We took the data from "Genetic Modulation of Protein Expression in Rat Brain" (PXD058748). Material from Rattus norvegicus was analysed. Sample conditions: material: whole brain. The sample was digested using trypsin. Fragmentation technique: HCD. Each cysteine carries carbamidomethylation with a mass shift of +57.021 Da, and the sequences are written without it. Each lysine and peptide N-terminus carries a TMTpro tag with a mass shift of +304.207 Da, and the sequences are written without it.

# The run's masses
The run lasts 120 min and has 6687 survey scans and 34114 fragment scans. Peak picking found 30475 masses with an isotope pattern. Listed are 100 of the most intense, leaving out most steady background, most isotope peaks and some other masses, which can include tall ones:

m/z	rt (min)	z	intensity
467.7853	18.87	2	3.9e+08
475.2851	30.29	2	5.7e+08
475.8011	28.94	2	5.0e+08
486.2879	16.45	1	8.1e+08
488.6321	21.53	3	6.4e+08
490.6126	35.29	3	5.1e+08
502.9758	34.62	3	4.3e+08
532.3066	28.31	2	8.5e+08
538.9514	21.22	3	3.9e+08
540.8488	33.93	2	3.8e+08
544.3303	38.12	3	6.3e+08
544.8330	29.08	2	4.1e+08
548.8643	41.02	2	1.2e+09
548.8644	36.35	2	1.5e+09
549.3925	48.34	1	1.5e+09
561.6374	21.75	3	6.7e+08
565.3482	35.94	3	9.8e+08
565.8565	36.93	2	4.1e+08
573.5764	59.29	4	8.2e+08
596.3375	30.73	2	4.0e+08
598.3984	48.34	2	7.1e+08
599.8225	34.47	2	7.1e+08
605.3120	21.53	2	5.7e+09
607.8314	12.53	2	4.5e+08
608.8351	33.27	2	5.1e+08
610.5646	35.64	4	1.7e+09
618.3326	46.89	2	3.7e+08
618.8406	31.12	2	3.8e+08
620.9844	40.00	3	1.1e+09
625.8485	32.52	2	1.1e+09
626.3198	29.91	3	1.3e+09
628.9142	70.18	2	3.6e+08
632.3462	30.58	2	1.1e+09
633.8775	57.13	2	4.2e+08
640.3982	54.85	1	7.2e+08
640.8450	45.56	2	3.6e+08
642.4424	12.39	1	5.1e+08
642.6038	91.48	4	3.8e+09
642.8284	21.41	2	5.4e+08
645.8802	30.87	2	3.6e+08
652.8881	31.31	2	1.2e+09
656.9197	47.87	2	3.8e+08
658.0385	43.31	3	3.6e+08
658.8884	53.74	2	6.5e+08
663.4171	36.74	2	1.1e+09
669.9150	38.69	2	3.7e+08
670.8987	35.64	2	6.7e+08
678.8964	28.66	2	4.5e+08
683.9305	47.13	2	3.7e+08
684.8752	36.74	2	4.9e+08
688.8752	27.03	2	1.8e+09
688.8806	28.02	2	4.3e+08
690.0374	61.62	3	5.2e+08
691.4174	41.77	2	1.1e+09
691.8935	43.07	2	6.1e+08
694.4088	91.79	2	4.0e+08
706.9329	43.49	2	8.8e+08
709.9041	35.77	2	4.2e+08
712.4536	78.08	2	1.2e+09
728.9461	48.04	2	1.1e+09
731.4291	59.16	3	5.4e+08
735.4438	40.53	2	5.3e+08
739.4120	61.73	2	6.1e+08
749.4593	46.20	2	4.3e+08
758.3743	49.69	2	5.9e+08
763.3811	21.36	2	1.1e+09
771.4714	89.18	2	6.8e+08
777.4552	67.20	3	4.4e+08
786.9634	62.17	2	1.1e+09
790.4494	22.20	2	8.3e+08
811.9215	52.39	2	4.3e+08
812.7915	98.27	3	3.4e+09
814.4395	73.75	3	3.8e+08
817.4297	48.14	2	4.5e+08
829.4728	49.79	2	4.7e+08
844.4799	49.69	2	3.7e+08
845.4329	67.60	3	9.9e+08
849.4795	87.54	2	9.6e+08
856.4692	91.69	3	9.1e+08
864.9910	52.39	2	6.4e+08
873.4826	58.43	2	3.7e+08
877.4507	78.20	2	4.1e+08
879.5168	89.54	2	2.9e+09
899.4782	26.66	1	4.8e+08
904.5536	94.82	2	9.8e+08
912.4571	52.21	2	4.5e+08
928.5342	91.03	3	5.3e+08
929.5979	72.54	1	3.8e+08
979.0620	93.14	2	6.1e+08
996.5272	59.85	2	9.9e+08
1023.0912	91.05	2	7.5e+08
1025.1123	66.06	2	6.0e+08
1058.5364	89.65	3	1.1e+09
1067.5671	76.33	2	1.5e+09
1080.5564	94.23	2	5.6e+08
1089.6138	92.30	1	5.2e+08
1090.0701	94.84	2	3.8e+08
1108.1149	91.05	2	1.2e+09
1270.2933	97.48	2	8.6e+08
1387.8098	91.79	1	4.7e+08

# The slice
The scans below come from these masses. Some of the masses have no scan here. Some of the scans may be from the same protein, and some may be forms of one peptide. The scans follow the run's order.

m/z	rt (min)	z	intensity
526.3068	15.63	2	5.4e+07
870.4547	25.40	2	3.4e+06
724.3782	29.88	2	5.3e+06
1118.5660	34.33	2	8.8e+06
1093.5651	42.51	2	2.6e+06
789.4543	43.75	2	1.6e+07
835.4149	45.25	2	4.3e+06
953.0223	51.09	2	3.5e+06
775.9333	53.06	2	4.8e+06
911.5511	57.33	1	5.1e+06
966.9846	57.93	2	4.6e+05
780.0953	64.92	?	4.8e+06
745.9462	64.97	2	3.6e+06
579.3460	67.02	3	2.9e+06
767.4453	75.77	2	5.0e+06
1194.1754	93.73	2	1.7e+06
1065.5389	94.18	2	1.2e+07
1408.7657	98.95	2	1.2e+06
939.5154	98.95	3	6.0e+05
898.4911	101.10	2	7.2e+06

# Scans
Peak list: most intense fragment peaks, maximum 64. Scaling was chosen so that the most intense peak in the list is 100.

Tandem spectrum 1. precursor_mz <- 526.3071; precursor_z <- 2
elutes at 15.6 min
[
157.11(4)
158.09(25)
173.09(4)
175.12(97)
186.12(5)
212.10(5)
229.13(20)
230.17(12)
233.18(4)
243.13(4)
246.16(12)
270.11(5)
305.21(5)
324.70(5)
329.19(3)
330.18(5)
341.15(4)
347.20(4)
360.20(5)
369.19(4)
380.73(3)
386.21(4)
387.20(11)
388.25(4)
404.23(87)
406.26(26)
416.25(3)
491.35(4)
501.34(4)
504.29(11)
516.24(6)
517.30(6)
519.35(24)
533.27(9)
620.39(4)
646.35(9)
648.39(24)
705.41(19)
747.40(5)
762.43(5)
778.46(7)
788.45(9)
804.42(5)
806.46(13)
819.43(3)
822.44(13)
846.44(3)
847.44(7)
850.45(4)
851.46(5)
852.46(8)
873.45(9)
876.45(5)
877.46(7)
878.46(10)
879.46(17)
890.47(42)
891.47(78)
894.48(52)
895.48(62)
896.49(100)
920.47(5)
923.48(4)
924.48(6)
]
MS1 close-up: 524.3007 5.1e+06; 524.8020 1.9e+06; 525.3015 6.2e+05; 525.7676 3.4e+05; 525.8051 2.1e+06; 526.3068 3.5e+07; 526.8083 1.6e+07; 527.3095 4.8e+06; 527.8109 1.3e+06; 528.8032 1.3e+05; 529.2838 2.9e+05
Assignment: TIEGTAR
Assignment confidence: 99%
Labelled peaks:
m/z 175.12: y1
m/z 246.16: y2
m/z 347.20: y3
m/z 404.23: y4
m/z 533.27: y5
m/z 646.35: y6
m/z 406.26: b1
m/z 519.35: b2
m/z 648.39: b3
m/z 705.41: b4
m/z 806.46: b5
m/z 157.11: y1-18
m/z 158.09: y1-17
m/z 229.13: y2-17
m/z 329.19: y3-18
m/z 330.18: y3-17
m/z 386.21: y4-18
m/z 387.20: y4-17
m/z 516.24: y5-17
m/z 501.34: b2-18
m/z 788.45: b5-18
m/z 491.35: a2
m/z 620.39: a3
m/z 778.46: a5
m/z 517.30: precursor-18(2+)
m/z 173.09: int. TA
m/z 243.13: int. IE
m/z 305.21: whole tag

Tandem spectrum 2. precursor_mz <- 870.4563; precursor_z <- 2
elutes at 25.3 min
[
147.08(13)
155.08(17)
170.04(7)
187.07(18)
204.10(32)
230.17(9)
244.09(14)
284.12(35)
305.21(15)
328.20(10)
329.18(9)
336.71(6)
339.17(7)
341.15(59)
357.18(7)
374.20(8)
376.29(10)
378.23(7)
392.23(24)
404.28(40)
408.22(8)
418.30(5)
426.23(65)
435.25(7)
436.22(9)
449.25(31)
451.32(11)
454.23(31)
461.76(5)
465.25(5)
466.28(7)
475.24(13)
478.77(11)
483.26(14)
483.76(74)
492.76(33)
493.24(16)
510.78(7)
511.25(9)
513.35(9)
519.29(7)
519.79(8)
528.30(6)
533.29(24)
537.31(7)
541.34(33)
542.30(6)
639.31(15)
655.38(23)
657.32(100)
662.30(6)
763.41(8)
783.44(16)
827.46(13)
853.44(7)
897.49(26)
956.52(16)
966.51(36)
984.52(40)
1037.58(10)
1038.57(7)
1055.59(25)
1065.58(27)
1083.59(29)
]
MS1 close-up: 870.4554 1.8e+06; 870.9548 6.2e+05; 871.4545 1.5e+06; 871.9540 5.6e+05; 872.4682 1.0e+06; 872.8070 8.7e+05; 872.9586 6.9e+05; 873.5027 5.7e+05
Assignment: VHNQNSVPGEGLGQ
Assignment confidence: 99%
Labelled peaks:
m/z 147.08: y1
m/z 204.10: y2
m/z 374.20: y4
m/z 657.32: y7
m/z 404.28: b1
m/z 541.34: b2
m/z 655.38: b3
m/z 783.44: b4
m/z 897.49: b5
m/z 984.52: b6
m/z 1083.59: b7
m/z 542.30: b7(2+)
m/z 187.07: y2-17
m/z 357.18: y4-17
m/z 639.31: y7-18
m/z 966.51: b6-18
m/z 1065.58: b7-18
m/z 533.29: b7-18(2+)
m/z 376.29: a1
m/z 513.35: a2
m/z 956.52: a6
m/z 1055.59: a7
m/z 155.08: int. PG
m/z 244.09: int. GEG
m/z 284.12: int. PGE
m/z 341.15: int. PGEG
m/z 454.23: int. PGEGL
m/z 511.25: int. PGEGLG
m/z 305.21: whole tag

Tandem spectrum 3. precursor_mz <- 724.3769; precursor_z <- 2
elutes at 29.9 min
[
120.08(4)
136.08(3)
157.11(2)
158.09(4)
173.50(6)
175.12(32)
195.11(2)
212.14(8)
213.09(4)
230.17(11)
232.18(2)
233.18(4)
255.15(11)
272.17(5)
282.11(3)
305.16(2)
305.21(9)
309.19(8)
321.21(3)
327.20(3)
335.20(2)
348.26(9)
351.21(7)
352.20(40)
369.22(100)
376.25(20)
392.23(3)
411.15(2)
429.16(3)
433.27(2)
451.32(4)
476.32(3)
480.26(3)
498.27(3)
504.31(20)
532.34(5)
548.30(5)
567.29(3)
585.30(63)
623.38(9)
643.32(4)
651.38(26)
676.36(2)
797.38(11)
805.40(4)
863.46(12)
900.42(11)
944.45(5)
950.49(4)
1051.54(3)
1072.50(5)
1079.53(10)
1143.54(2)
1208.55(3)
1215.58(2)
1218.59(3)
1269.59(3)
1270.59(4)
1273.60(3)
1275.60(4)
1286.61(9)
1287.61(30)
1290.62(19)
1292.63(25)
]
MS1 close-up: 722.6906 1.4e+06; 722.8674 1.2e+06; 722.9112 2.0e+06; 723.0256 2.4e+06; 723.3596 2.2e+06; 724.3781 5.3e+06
Assignment: AQFPDSEPPR
Assignment confidence: 99%
Labelled peaks:
m/z 175.12: y1
m/z 272.17: y2
m/z 369.22: y3
m/z 498.27: y4
m/z 585.30: y5
m/z 797.38: y7
m/z 944.45: y8
m/z 1072.50: y9
m/z 376.25: b1
m/z 504.31: b2
m/z 651.38: b3
m/z 863.46: b5
m/z 950.49: b6
m/z 1079.53: b7
m/z 157.11: y1-18
m/z 158.09: y1-17
m/z 255.15: y2-17
m/z 351.21: y3-18
m/z 352.20: y3-17
m/z 480.26: y4-18
m/z 567.29: y5-18
m/z 348.26: a1
m/z 476.32: a2
m/z 623.38: a3
m/z 1051.54: a7
m/z 195.11: int. PP
m/z 213.09: int. PD
m/z 429.16: int. PDSE
m/z 120.08: F immonium
m/z 305.21: whole tag

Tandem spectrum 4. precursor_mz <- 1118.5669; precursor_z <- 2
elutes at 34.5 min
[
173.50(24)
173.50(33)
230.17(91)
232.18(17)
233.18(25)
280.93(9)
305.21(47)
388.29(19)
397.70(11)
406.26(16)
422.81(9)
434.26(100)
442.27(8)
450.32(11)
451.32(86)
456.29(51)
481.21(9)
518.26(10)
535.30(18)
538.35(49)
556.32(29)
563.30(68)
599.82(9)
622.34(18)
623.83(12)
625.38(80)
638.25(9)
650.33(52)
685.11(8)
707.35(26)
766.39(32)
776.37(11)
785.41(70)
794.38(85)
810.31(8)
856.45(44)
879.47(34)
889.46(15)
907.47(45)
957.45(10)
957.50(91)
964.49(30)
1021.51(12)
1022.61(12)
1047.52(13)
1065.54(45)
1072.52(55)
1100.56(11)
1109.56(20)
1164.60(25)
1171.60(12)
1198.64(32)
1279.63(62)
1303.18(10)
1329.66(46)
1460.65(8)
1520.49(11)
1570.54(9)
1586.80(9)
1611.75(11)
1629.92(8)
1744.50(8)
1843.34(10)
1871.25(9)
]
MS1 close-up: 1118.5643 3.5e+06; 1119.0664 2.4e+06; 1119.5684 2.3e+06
Assignment: EESGSLGTVDTACSSK
Assignment confidence: 99%
Labelled peaks:
m/z 451.32: y1
m/z 538.35: y2
m/z 625.38: y3
m/z 785.41: y4
m/z 856.45: y5
m/z 957.50: y6
m/z 1072.52: y7
m/z 1171.60: y8
m/z 1329.66: y10
m/z 1586.80: y13
m/z 434.26: b1
m/z 563.30: b2
m/z 650.33: b3
m/z 707.35: b4
m/z 794.38: b5
m/z 907.47: b6
m/z 964.49: b7
m/z 1065.54: b8
m/z 1164.60: b9
m/z 1279.63: b10
m/z 1611.75: b13
m/z 776.37: b5-18
m/z 889.46: b6-18
m/z 1047.52: b8-18
m/z 406.26: a1
m/z 535.30: a2
m/z 622.34: a3
m/z 766.39: a5
m/z 879.47: a6
m/z 1109.56: precursor-18(2+)
m/z 305.21: whole tag

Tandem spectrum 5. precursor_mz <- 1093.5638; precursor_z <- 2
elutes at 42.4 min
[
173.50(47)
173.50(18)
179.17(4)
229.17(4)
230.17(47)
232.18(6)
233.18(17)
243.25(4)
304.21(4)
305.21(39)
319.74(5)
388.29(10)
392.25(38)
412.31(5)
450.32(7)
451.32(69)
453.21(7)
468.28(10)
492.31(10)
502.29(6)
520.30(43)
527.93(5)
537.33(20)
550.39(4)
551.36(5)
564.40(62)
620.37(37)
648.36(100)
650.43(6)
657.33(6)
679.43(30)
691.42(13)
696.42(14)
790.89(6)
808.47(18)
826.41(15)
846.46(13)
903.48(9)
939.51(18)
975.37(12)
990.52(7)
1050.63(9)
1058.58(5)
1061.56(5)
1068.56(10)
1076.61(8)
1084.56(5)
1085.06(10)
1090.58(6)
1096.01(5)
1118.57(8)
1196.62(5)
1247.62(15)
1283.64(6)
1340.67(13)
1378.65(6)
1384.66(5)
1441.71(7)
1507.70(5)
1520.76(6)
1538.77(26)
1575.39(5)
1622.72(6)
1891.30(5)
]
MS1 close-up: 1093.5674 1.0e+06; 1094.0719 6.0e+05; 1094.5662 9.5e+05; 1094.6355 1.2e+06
Assignment: SQQPTGSQEMEDLK
Assignment confidence: 99%
Labelled peaks:
m/z 451.32: y1
m/z 564.40: y2
m/z 679.43: y3
m/z 808.47: y4
m/z 939.51: y5
m/z 1068.56: y6
m/z 1196.62: y7
m/z 1283.64: y8
m/z 1340.67: y9
m/z 1441.71: y10
m/z 1538.77: y11
m/z 392.25: b1
m/z 520.30: b2
m/z 648.36: b3
m/z 846.46: b5
m/z 903.48: b6
m/z 990.52: b7
m/z 1118.57: b8
m/z 1247.62: b9
m/z 1378.65: b10
m/z 1507.70: b11
m/z 1622.72: b12
m/z 1520.76: y11-18
m/z 502.29: b2-18
m/z 492.31: a2
m/z 620.37: a3
m/z 1090.58: a8
m/z 1084.56: precursor-18(2+)
m/z 1085.06: precursor-17(2+)
m/z 305.21: whole tag

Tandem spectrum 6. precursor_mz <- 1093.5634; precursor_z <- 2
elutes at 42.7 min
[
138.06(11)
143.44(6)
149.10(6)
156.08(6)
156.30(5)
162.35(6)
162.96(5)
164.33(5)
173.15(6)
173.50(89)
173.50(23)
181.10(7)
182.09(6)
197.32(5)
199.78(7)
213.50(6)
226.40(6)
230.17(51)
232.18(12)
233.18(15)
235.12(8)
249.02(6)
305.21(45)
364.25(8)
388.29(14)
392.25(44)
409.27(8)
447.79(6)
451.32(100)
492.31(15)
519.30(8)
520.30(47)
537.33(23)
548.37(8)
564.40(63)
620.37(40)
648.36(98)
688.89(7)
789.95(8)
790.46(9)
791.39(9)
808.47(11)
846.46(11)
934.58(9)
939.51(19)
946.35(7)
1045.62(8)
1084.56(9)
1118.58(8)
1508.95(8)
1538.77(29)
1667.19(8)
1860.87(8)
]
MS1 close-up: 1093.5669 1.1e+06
The same precursor as scan 5 and at about the same time. Recurring here: that scan's b3, b5, b8, y1, y2, y4, y5 and y11.
Assignment: SQQPTGSQEMEDLK
Assignment confidence: 99%
Labelled peaks:
m/z 451.32: y1
m/z 564.40: y2
m/z 808.47: y4
m/z 939.51: y5
m/z 1538.77: y11
m/z 392.25: b1
m/z 520.30: b2
m/z 648.36: b3
m/z 846.46: b5
m/z 1118.58: b8
m/z 790.46: y4-18
m/z 364.25: a1
m/z 492.31: a2
m/z 620.37: a3
m/z 1084.56: precursor-18(2+)
m/z 305.21: whole tag

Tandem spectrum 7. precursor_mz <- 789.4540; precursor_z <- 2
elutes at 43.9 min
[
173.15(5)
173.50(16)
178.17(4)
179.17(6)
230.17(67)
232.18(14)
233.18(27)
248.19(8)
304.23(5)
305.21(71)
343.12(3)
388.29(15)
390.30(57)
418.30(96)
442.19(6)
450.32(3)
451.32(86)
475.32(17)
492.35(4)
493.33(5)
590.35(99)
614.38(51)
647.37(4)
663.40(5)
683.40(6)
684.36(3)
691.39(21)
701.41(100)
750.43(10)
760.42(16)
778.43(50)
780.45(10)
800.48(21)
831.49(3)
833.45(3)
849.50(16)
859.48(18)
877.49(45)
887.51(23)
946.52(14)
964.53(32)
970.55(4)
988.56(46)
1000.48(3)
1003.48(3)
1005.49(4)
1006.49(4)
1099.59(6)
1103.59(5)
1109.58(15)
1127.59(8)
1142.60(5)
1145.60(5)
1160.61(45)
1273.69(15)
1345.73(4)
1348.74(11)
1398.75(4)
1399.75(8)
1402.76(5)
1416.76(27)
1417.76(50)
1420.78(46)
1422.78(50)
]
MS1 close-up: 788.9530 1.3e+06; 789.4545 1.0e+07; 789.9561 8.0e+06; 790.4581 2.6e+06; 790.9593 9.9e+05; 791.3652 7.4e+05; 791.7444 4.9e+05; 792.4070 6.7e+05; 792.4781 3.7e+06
Assignment: IGDTSVSYK
Assignment confidence: 99%
Labelled peaks:
m/z 451.32: y1
m/z 614.38: y2
m/z 701.41: y3
m/z 800.48: y4
m/z 887.51: y5
m/z 988.56: y6
m/z 1103.59: y7
m/z 1160.61: y8
m/z 418.30: b1
m/z 475.32: b2
m/z 590.35: b3
m/z 691.39: b4
m/z 778.43: b5
m/z 877.49: b6
m/z 964.53: b7
m/z 1127.59: b8
m/z 683.40: y3-18
m/z 970.55: y6-18
m/z 1142.60: y8-18
m/z 760.42: b5-18
m/z 859.48: b6-18
m/z 946.52: b7-18
m/z 1109.58: b8-18
m/z 390.30: a1
m/z 663.40: a4
m/z 750.43: a5
m/z 849.50: a6
m/z 1099.59: a8
m/z 780.45: precursor-18(2+)
m/z 305.21: whole tag

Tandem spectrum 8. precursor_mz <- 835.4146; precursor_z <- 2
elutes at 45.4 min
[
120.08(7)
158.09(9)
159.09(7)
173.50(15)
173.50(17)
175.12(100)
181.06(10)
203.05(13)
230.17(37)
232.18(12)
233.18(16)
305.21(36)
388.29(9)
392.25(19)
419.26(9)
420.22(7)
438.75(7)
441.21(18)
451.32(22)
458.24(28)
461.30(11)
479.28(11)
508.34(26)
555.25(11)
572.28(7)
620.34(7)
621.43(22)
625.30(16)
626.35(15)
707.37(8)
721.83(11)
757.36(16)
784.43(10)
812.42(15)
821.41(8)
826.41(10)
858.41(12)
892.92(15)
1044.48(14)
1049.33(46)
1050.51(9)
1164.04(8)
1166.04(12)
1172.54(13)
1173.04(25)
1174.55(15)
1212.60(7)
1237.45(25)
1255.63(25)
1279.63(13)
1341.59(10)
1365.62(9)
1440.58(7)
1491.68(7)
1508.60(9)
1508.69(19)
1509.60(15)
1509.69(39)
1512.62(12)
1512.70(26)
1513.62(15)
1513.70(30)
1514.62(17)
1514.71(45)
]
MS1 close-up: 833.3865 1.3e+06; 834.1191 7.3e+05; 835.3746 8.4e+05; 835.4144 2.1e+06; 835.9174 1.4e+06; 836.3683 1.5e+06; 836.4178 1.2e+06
Assignment: SSFWTGQNPADR
Assignment confidence: 99%
Labelled peaks:
m/z 175.12: y1
m/z 458.24: y4
m/z 572.28: y5
m/z 757.36: y7
m/z 858.41: y8
m/z 1044.48: y9
m/z 392.25: b1
m/z 479.28: b2
m/z 626.35: b3
m/z 812.42: b4
m/z 1212.60: b8
m/z 158.09: y1-17
m/z 441.21: y4-17
m/z 555.25: y5-17
m/z 784.43: a4
m/z 826.41: precursor-18(2+)
m/z 120.08: F immonium
m/z 159.09: W immonium
m/z 305.21: whole tag

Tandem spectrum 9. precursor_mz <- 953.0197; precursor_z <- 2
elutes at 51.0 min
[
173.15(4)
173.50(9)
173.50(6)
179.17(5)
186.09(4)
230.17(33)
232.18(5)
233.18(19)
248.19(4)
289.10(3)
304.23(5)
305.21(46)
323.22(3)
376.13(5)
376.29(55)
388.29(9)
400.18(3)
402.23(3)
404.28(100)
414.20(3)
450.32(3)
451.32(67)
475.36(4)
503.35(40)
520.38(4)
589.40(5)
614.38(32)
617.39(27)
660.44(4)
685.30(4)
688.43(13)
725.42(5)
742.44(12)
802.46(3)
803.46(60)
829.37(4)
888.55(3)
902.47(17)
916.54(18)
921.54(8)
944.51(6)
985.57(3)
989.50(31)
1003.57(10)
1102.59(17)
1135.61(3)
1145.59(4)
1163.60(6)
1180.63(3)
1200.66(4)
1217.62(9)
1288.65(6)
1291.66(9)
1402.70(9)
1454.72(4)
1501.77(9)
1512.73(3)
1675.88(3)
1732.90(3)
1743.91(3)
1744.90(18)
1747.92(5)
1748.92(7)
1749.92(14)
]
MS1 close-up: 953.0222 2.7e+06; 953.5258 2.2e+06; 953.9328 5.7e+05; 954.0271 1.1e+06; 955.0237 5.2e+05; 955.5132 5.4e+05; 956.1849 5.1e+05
Assignment: VVNADISCQYK
Assignment confidence: 99%
Labelled peaks:
m/z 451.32: y1
m/z 614.38: y2
m/z 742.44: y3
m/z 902.47: y4
m/z 989.50: y5
m/z 1102.59: y6
m/z 1217.62: y7
m/z 1288.65: y8
m/z 1402.70: y9
m/z 1501.77: y10
m/z 404.28: b1
m/z 503.35: b2
m/z 617.39: b3
m/z 688.43: b4
m/z 803.46: b5
m/z 916.54: b6
m/z 1003.57: b7
m/z 1163.60: b8
m/z 1291.66: b9
m/z 1454.72: b10
m/z 725.42: y3-17
m/z 985.57: b7-18
m/z 1145.59: b8-18
m/z 376.29: a1
m/z 475.36: a2
m/z 589.40: a3
m/z 660.44: a4
m/z 888.55: a6
m/z 1135.61: a8
m/z 944.51: precursor-17(2+)
m/z 186.09: int. NA
m/z 289.10: int. CQ
m/z 376.13: int. SCQ
m/z 400.18: int. VNAD
m/z 414.20: int. NADI
m/z 305.21: whole tag

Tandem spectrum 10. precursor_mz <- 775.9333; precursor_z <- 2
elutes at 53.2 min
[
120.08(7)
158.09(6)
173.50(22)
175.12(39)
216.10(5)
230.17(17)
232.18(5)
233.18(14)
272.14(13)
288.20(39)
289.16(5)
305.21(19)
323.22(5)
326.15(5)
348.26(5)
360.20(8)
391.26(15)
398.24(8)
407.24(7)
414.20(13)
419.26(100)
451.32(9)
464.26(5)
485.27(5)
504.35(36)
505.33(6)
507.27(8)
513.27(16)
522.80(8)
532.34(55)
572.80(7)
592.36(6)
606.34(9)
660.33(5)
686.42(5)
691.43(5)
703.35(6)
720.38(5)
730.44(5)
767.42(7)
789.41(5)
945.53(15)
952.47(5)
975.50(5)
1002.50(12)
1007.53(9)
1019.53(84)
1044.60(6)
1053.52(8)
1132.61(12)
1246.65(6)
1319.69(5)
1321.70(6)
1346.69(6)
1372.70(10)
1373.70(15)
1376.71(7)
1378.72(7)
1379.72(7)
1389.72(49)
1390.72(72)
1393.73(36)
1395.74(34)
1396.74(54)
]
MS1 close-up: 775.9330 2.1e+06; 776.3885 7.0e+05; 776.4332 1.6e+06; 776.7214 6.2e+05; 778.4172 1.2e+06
Assignment: VAGTPSGAVFGQR
Assignment confidence: 85%
Next best: VAGPTSGAVFGQR, 15%
Labelled peaks (top candidate):
m/z 175.12: y1
m/z 360.20: y3
m/z 507.27: y4
m/z 606.34: y5
m/z 1019.53: y10
m/z 532.34: b3
m/z 730.44: b5
m/z 945.53: b8
m/z 1044.60: b9
m/z 158.09: y1-17
m/z 1002.50: y10-17
m/z 504.35: a3
m/z 767.42: precursor-17(2+)
m/z 216.10: int. SGA
m/z 120.08: F immonium
m/z 305.21: whole tag

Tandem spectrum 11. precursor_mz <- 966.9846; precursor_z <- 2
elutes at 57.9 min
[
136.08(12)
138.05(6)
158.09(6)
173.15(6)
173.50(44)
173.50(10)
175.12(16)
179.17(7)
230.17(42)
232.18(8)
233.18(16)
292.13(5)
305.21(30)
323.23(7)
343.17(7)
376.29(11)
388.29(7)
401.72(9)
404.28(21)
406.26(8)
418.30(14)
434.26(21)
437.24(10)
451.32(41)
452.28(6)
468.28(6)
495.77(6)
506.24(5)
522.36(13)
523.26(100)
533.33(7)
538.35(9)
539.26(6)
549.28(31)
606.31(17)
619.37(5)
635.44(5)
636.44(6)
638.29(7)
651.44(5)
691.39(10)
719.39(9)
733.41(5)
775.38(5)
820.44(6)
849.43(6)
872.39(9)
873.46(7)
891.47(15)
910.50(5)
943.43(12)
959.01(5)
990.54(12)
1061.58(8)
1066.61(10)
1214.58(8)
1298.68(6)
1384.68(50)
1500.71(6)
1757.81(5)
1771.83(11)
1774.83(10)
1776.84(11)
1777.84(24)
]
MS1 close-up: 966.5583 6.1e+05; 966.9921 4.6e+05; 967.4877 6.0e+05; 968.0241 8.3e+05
Assignment: EDGLTAVAAYDYQGR
Assignment confidence: 99%
Labelled peaks:
m/z 175.12: y1
m/z 523.26: y4
m/z 638.29: y5
m/z 872.39: y7
m/z 943.43: y8
m/z 1214.58: y11
m/z 1384.68: y13
m/z 434.26: b1
m/z 549.28: b2
m/z 606.31: b3
m/z 719.39: b4
m/z 820.44: b5
m/z 891.47: b6
m/z 990.54: b7
m/z 1061.58: b8
m/z 158.09: y1-17
m/z 343.17: y3-17
m/z 506.24: y4-17
m/z 873.46: b6-18
m/z 406.26: a1
m/z 691.39: a4
m/z 292.13: int. YQ
m/z 136.08: Y immonium
m/z 305.21: whole tag

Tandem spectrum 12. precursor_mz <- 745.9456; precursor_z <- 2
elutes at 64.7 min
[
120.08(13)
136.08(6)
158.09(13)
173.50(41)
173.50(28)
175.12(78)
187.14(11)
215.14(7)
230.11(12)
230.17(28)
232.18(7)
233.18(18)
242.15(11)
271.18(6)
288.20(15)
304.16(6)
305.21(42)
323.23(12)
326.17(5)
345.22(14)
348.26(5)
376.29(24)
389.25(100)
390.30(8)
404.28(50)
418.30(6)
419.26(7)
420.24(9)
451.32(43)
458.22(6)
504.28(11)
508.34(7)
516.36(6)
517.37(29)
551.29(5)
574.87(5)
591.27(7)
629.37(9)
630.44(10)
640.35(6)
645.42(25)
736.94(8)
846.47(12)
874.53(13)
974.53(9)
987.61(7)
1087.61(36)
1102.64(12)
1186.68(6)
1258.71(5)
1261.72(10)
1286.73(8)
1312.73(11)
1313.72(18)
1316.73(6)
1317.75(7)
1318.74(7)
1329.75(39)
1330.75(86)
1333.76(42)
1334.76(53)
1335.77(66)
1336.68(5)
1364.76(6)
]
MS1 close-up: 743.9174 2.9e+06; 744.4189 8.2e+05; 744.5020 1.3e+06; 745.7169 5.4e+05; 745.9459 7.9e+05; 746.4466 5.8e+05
Assignment: VLQTQLDTLR
Assignment confidence: 99%
Labelled peaks:
m/z 175.12: y1
m/z 288.20: y2
m/z 389.25: y3
m/z 504.28: y4
m/z 846.47: y7
m/z 974.53: y8
m/z 1087.61: y9
m/z 404.28: b1
m/z 517.37: b2
m/z 645.42: b3
m/z 874.53: b5
m/z 987.61: b6
m/z 1102.64: b7
m/z 158.09: y1-17
m/z 271.18: y2-17
m/z 376.29: a1
m/z 736.94: precursor-18(2+)
m/z 458.22: int. TQLD
m/z 305.21: whole tag

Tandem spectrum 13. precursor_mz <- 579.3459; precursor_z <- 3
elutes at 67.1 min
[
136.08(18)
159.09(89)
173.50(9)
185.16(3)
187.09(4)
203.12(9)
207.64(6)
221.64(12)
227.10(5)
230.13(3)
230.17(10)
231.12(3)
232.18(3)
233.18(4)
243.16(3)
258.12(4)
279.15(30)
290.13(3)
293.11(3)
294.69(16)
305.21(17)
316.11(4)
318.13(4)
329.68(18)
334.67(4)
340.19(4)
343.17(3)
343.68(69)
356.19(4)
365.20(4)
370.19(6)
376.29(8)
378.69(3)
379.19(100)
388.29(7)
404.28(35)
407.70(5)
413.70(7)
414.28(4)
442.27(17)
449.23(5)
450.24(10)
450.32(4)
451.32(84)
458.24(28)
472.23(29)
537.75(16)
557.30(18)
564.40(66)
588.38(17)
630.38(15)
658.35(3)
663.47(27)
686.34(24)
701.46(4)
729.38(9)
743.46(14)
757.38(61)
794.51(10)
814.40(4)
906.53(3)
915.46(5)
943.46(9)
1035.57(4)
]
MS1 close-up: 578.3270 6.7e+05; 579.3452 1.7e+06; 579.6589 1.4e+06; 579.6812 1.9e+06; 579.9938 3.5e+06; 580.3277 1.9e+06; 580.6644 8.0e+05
Assignment: VPELYEIHK
Assignment confidence: 99%
Labelled peaks:
m/z 451.32: y1
m/z 588.38: y2
m/z 294.69: y2(2+)
m/z 701.46: y3
m/z 404.28: b1
m/z 630.38: b3
m/z 743.46: b4
m/z 906.53: b5
m/z 1035.57: b6
m/z 376.29: a1
m/z 340.19: int. PEL
m/z 136.08: Y immonium
m/z 305.21: whole tag
Apparently also in the isolation window: HDEAWMVLK, charge 3, m/z 579.66; its peaks: b2 557.30, y2 564.40, y3 663.47, b3 686.34, b4 757.38, y4 794.51, b5 943.46

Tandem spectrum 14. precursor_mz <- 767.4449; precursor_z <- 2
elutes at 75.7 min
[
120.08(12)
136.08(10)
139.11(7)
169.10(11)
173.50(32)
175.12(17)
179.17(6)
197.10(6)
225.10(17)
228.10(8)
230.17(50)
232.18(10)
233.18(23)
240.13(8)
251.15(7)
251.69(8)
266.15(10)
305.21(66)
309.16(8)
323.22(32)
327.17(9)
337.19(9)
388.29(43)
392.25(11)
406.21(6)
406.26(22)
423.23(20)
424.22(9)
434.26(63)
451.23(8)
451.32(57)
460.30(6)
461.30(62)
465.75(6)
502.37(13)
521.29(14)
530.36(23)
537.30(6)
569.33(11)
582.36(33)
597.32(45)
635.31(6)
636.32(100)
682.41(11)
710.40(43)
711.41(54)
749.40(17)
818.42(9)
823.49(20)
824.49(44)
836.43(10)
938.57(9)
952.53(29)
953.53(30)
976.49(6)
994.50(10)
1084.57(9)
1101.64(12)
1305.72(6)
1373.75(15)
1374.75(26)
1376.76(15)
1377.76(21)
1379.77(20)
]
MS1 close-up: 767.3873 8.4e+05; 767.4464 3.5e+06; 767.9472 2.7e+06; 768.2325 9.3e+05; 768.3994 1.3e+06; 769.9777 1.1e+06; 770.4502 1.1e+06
Assignment: EYLLEMK
Assignment confidence: 99%
Labelled peaks:
m/z 451.32: y1
m/z 582.36: y2
m/z 711.41: y3
m/z 824.49: y4
m/z 434.26: b1
m/z 597.32: b2
m/z 710.40: b3
m/z 823.49: b4
m/z 952.53: b5
m/z 406.26: a1
m/z 569.33: a2
m/z 682.41: a3
m/z 136.08: Y immonium
m/z 305.21: whole tag
m/z 953.53: b5 isotope

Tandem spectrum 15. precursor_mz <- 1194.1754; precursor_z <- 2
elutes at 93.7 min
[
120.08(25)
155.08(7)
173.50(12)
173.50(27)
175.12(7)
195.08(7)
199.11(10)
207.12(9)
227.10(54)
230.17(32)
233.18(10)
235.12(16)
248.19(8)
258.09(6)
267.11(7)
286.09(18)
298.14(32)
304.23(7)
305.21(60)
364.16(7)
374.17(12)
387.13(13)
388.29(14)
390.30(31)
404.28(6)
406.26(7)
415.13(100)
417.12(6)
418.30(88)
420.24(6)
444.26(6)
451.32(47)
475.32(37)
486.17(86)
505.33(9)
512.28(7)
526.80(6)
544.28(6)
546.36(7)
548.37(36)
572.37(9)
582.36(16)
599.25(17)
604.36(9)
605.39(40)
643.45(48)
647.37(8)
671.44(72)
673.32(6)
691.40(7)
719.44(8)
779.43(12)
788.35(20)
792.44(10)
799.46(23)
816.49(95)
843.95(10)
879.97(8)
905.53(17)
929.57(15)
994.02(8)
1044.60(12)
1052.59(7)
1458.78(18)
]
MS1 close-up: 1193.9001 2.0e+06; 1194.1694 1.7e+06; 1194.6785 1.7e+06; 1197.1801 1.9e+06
Assignment: LGPVPFEGLEDIPNGPK
Assignment confidence: 99%
Labelled peaks:
m/z 451.32: y1
m/z 548.37: y2
m/z 605.39: y3
m/z 719.44: y4
m/z 816.49: y5
m/z 929.57: y6
m/z 418.30: b1
m/z 475.32: b2
m/z 572.37: b3
m/z 671.44: b4
m/z 1044.60: b7
m/z 1458.78: b11
m/z 799.46: y5-17
m/z 390.30: a1
m/z 643.45: a4
m/z 155.08: int. GP
m/z 374.17: int. PFE
m/z 544.28: int. PFEGL
m/z 673.32: int. PFEGLE
m/z 120.08: F immonium
m/z 305.21: whole tag

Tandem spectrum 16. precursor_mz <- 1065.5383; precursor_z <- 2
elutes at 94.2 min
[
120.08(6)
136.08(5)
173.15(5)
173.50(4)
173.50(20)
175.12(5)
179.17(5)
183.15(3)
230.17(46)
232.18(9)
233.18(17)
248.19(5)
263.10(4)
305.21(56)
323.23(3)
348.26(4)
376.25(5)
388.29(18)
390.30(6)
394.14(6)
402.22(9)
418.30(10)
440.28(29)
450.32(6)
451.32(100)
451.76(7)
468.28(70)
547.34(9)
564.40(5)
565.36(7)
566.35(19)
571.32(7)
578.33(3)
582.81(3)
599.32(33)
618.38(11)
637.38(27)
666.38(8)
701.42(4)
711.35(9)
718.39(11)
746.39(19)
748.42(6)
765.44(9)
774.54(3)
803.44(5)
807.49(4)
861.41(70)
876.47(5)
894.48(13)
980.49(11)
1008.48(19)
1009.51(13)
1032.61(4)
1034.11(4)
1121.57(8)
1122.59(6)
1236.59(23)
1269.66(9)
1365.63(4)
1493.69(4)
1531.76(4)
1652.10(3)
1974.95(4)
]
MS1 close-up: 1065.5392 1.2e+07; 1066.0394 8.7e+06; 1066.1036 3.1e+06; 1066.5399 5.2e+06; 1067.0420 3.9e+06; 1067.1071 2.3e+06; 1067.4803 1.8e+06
Assignment: YMFDFLDEQADK
Assignment confidence: 99%
Labelled peaks:
m/z 451.32: y1
m/z 566.35: y2
m/z 637.38: y3
m/z 765.44: y4
m/z 894.48: y5
m/z 1009.51: y6
m/z 1122.59: y7
m/z 1269.66: y8
m/z 1531.76: y10
m/z 468.28: b1
m/z 599.32: b2
m/z 746.39: b3
m/z 861.41: b4
m/z 1008.48: b5
m/z 1121.57: b6
m/z 1236.59: b7
m/z 1365.63: b8
m/z 1493.69: b9
m/z 748.42: y4-17
m/z 876.47: y5-18
m/z 440.28: a1
m/z 571.32: a2
m/z 718.39: a3
m/z 980.49: a5
m/z 263.10: int. FD
m/z 394.14: int. MFD
m/z 120.08: F immonium
m/z 136.08: Y immonium
m/z 305.21: whole tag

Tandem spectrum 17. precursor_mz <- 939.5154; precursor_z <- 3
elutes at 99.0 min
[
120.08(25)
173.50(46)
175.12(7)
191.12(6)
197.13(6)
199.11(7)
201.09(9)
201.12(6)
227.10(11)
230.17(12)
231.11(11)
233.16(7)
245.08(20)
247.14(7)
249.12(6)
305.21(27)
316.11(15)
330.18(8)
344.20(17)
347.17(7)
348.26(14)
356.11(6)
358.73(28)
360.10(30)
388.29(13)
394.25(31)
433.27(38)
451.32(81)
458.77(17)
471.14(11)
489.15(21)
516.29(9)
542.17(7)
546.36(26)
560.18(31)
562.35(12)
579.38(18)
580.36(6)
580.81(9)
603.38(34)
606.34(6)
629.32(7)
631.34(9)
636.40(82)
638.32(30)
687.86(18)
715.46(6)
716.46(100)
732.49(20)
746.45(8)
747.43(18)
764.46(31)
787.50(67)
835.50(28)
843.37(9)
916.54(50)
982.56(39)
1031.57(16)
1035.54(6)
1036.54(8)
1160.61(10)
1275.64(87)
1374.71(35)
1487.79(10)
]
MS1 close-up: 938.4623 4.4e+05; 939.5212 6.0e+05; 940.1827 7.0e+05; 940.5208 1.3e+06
Assignment: QLGLAEDEDVLFTVFAQGQK
Assignment confidence: 99%
Labelled peaks:
m/z 451.32: y1
m/z 579.38: y2
m/z 636.40: y3
m/z 764.46: y4
m/z 835.50: y5
m/z 982.56: y6
m/z 433.27: b1
m/z 546.36: b2
m/z 603.38: b3
m/z 716.46: b4
m/z 787.50: b5
m/z 916.54: b6
m/z 1031.57: b7
m/z 1160.61: b8
m/z 1275.64: b9
m/z 1374.71: b10
m/z 1487.79: b11
m/z 562.35: y2-17
m/z 746.45: y4-18
m/z 747.43: y4-17
m/z 201.09: int. AE
m/z 201.12: int. TV
m/z 231.11: int. FT-18
m/z 245.08: int. ED
m/z 247.14: int. VF
m/z 249.12: int. FT
m/z 316.11: int. AED
m/z 347.17: int. FAQ
m/z 360.10: int. DED
m/z 489.15: int. EDED
m/z 120.08: F immonium
m/z 305.21: whole tag

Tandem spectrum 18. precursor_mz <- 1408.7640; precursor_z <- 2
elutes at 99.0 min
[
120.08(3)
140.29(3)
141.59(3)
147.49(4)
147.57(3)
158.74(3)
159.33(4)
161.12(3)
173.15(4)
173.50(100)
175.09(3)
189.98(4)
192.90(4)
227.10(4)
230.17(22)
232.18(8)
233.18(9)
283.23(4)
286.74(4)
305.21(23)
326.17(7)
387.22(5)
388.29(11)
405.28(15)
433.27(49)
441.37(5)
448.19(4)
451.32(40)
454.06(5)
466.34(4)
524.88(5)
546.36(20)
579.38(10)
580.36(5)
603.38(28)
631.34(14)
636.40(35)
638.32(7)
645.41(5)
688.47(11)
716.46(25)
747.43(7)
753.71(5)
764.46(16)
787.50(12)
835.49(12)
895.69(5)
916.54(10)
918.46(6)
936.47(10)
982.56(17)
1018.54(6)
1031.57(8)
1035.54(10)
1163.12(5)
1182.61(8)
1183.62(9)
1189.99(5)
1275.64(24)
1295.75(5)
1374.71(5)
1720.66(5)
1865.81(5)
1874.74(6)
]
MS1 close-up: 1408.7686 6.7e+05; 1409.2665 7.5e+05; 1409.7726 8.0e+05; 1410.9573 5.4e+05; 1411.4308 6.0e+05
The same neutral mass as scan 17, at another charge and at about the same time. Shared peaks include scan 17's b9, b10, y1, y2, y3, y4, y5 and y6.
Assignment: QLGLAEDEDVLFTVFAQGQK
Assignment confidence: 99%
Labelled peaks:
m/z 451.32: y1
m/z 579.38: y2
m/z 636.40: y3
m/z 764.46: y4
m/z 835.49: y5
m/z 982.56: y6
m/z 433.27: b1
m/z 546.36: b2
m/z 603.38: b3
m/z 716.46: b4
m/z 787.50: b5
m/z 916.54: b6
m/z 1031.57: b7
m/z 1275.64: b9
m/z 1374.71: b10
m/z 747.43: y4-17
m/z 405.28: a1
m/z 688.47: a4
m/z 120.08: F immonium
m/z 305.21: whole tag

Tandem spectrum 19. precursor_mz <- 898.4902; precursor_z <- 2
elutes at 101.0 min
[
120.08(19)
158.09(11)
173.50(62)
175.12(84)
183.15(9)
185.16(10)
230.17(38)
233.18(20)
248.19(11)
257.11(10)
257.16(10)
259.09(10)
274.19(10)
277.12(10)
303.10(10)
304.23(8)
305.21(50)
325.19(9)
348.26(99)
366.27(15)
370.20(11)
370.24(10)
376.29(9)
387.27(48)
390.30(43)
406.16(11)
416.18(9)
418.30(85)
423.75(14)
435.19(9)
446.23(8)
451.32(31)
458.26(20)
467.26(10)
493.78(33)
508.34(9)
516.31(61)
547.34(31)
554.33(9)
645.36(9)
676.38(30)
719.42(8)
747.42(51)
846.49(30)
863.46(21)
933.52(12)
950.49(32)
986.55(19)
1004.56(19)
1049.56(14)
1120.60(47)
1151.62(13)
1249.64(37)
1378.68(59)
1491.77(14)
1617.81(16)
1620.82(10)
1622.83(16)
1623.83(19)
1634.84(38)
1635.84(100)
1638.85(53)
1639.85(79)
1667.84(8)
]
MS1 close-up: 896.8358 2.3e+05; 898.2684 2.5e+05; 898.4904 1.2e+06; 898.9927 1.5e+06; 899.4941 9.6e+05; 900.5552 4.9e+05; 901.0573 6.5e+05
Assignment: IEEAVSAFEELVR
Assignment confidence: 99%
Labelled peaks:
m/z 175.12: y1
m/z 274.19: y2
m/z 387.27: y3
m/z 516.31: y4
m/z 645.36: y5
m/z 863.46: y7
m/z 950.49: y8
m/z 1049.56: y9
m/z 1120.60: y10
m/z 1249.64: y11
m/z 1378.68: y12
m/z 418.30: b1
m/z 547.34: b2
m/z 676.38: b3
m/z 747.42: b4
m/z 846.49: b5
m/z 933.52: b6
m/z 1004.56: b7
m/z 1151.62: b8
m/z 158.09: y1-17
m/z 257.16: y2-17
m/z 370.24: y3-17
m/z 986.55: b7-18
m/z 390.30: a1
m/z 719.42: a4
m/z 259.09: int. EE
m/z 277.12: int. FE
m/z 406.16: int. FEE
m/z 435.19: int. SAFE
m/z 120.08: F immonium
m/z 305.21: whole tag

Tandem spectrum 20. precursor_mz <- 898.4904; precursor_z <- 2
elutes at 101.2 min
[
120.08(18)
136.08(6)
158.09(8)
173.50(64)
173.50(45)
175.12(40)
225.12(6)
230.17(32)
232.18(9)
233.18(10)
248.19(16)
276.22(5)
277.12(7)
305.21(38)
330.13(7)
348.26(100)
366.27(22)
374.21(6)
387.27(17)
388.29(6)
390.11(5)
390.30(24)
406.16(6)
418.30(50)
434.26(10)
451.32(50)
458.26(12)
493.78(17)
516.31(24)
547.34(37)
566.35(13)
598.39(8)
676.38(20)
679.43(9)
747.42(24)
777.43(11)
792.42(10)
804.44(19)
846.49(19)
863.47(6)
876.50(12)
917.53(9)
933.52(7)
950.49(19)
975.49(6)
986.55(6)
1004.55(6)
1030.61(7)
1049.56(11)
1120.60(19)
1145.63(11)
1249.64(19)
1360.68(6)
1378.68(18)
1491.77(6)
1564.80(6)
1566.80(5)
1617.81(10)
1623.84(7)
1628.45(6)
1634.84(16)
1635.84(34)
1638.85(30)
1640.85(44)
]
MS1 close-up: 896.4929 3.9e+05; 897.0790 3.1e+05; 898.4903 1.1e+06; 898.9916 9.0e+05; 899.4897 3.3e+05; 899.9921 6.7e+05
Same precursor as scan 19 and at about the same time. The peaks in common include scan 19's y3, y4, y7, y8, y9, y10, y11 and y12.
Assignment: IEEAVSAFEELVR
Assignment confidence: 99%
Labelled peaks:
m/z 175.12: y1
m/z 387.27: y3
m/z 516.31: y4
m/z 792.42: y6
m/z 863.47: y7
m/z 950.49: y8
m/z 1049.56: y9
m/z 1120.60: y10
m/z 1249.64: y11
m/z 1378.68: y12
m/z 418.30: b1
m/z 547.34: b2
m/z 676.38: b3
m/z 747.42: b4
m/z 846.49: b5
m/z 933.52: b6
m/z 1004.55: b7
m/z 158.09: y1-17
m/z 1360.68: y12-18
m/z 986.55: b7-18
m/z 390.30: a1
m/z 330.13: int. EEA
m/z 406.16: int. FEE
m/z 120.08: F immonium
m/z 305.21: whole tag

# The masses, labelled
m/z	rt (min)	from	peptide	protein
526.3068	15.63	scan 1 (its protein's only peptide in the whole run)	TIEGTAR	Slc8a1 (rests on one peptide)
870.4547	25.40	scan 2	VHNQNSVPGEGLGQ	Golga3
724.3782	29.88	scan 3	AQFPDSEPPR	Bcr
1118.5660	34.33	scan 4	EESGSLGTVDTACSSK	Gprin1
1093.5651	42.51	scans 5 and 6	SQQPTGSQEMEDLK	Golga3
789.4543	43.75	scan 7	IGDTSVSYK	Lmnb1
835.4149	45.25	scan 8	SSFWTGQNPADR	Abca8a
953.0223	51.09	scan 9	VVNADISCQYK	Pam
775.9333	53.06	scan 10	VAGTPSGAVFGQR	Arhgap25
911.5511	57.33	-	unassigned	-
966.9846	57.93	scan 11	EDGLTAVAAYDYQGR	Plxna1
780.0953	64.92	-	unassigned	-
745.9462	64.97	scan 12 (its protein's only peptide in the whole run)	VLQTQLDTLR	Trim3 (rests on one peptide)
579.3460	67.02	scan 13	VPELYEIHK	Bcr
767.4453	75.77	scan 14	EYLLEMK	Abca8a
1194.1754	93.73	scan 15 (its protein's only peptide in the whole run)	LGPVPFEGLEDIPNGPK	Magee1 (rests on one peptide)
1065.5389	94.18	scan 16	YMFDFLDEQADK	Plxna1
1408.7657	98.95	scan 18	QLGLAEDEDVLFTVFAQGQK	Plxna1
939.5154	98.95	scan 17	QLGLAEDEDVLFTVFAQGQK	Plxna1
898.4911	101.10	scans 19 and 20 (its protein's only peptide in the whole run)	IEEAVSAFEELVR	Asph (rests on one peptide)

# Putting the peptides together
- Scans 2, 5 and 6: 2 peptides of Golgin A3 (Golga3, D3ZLD5). These scans cover residues 1273-1286 and 1474-1487 of its 1487 residues.
- Scans 3 and 13: 2 peptides of Breakpoint cluster region protein (Bcr, F1LXF1). These scans cover residues 13-22 and 549-557 of its 1270 residues.
- Scans 8 and 14: 2 peptides of ATP-binding cassette, subfamily A (ABC1), member 8a (Abca8a, D3ZCF8). These scans cover residues 446-457 and 1515-1521 of its 1624 residues.
- Scans 11, 16, 17 and 18: 3 peptides of Plexin-A1 (Plxna1, A0A8I6AGW9). These scans cover residues 426-445, 530-544 and 1816-1827 of its 1995 residues.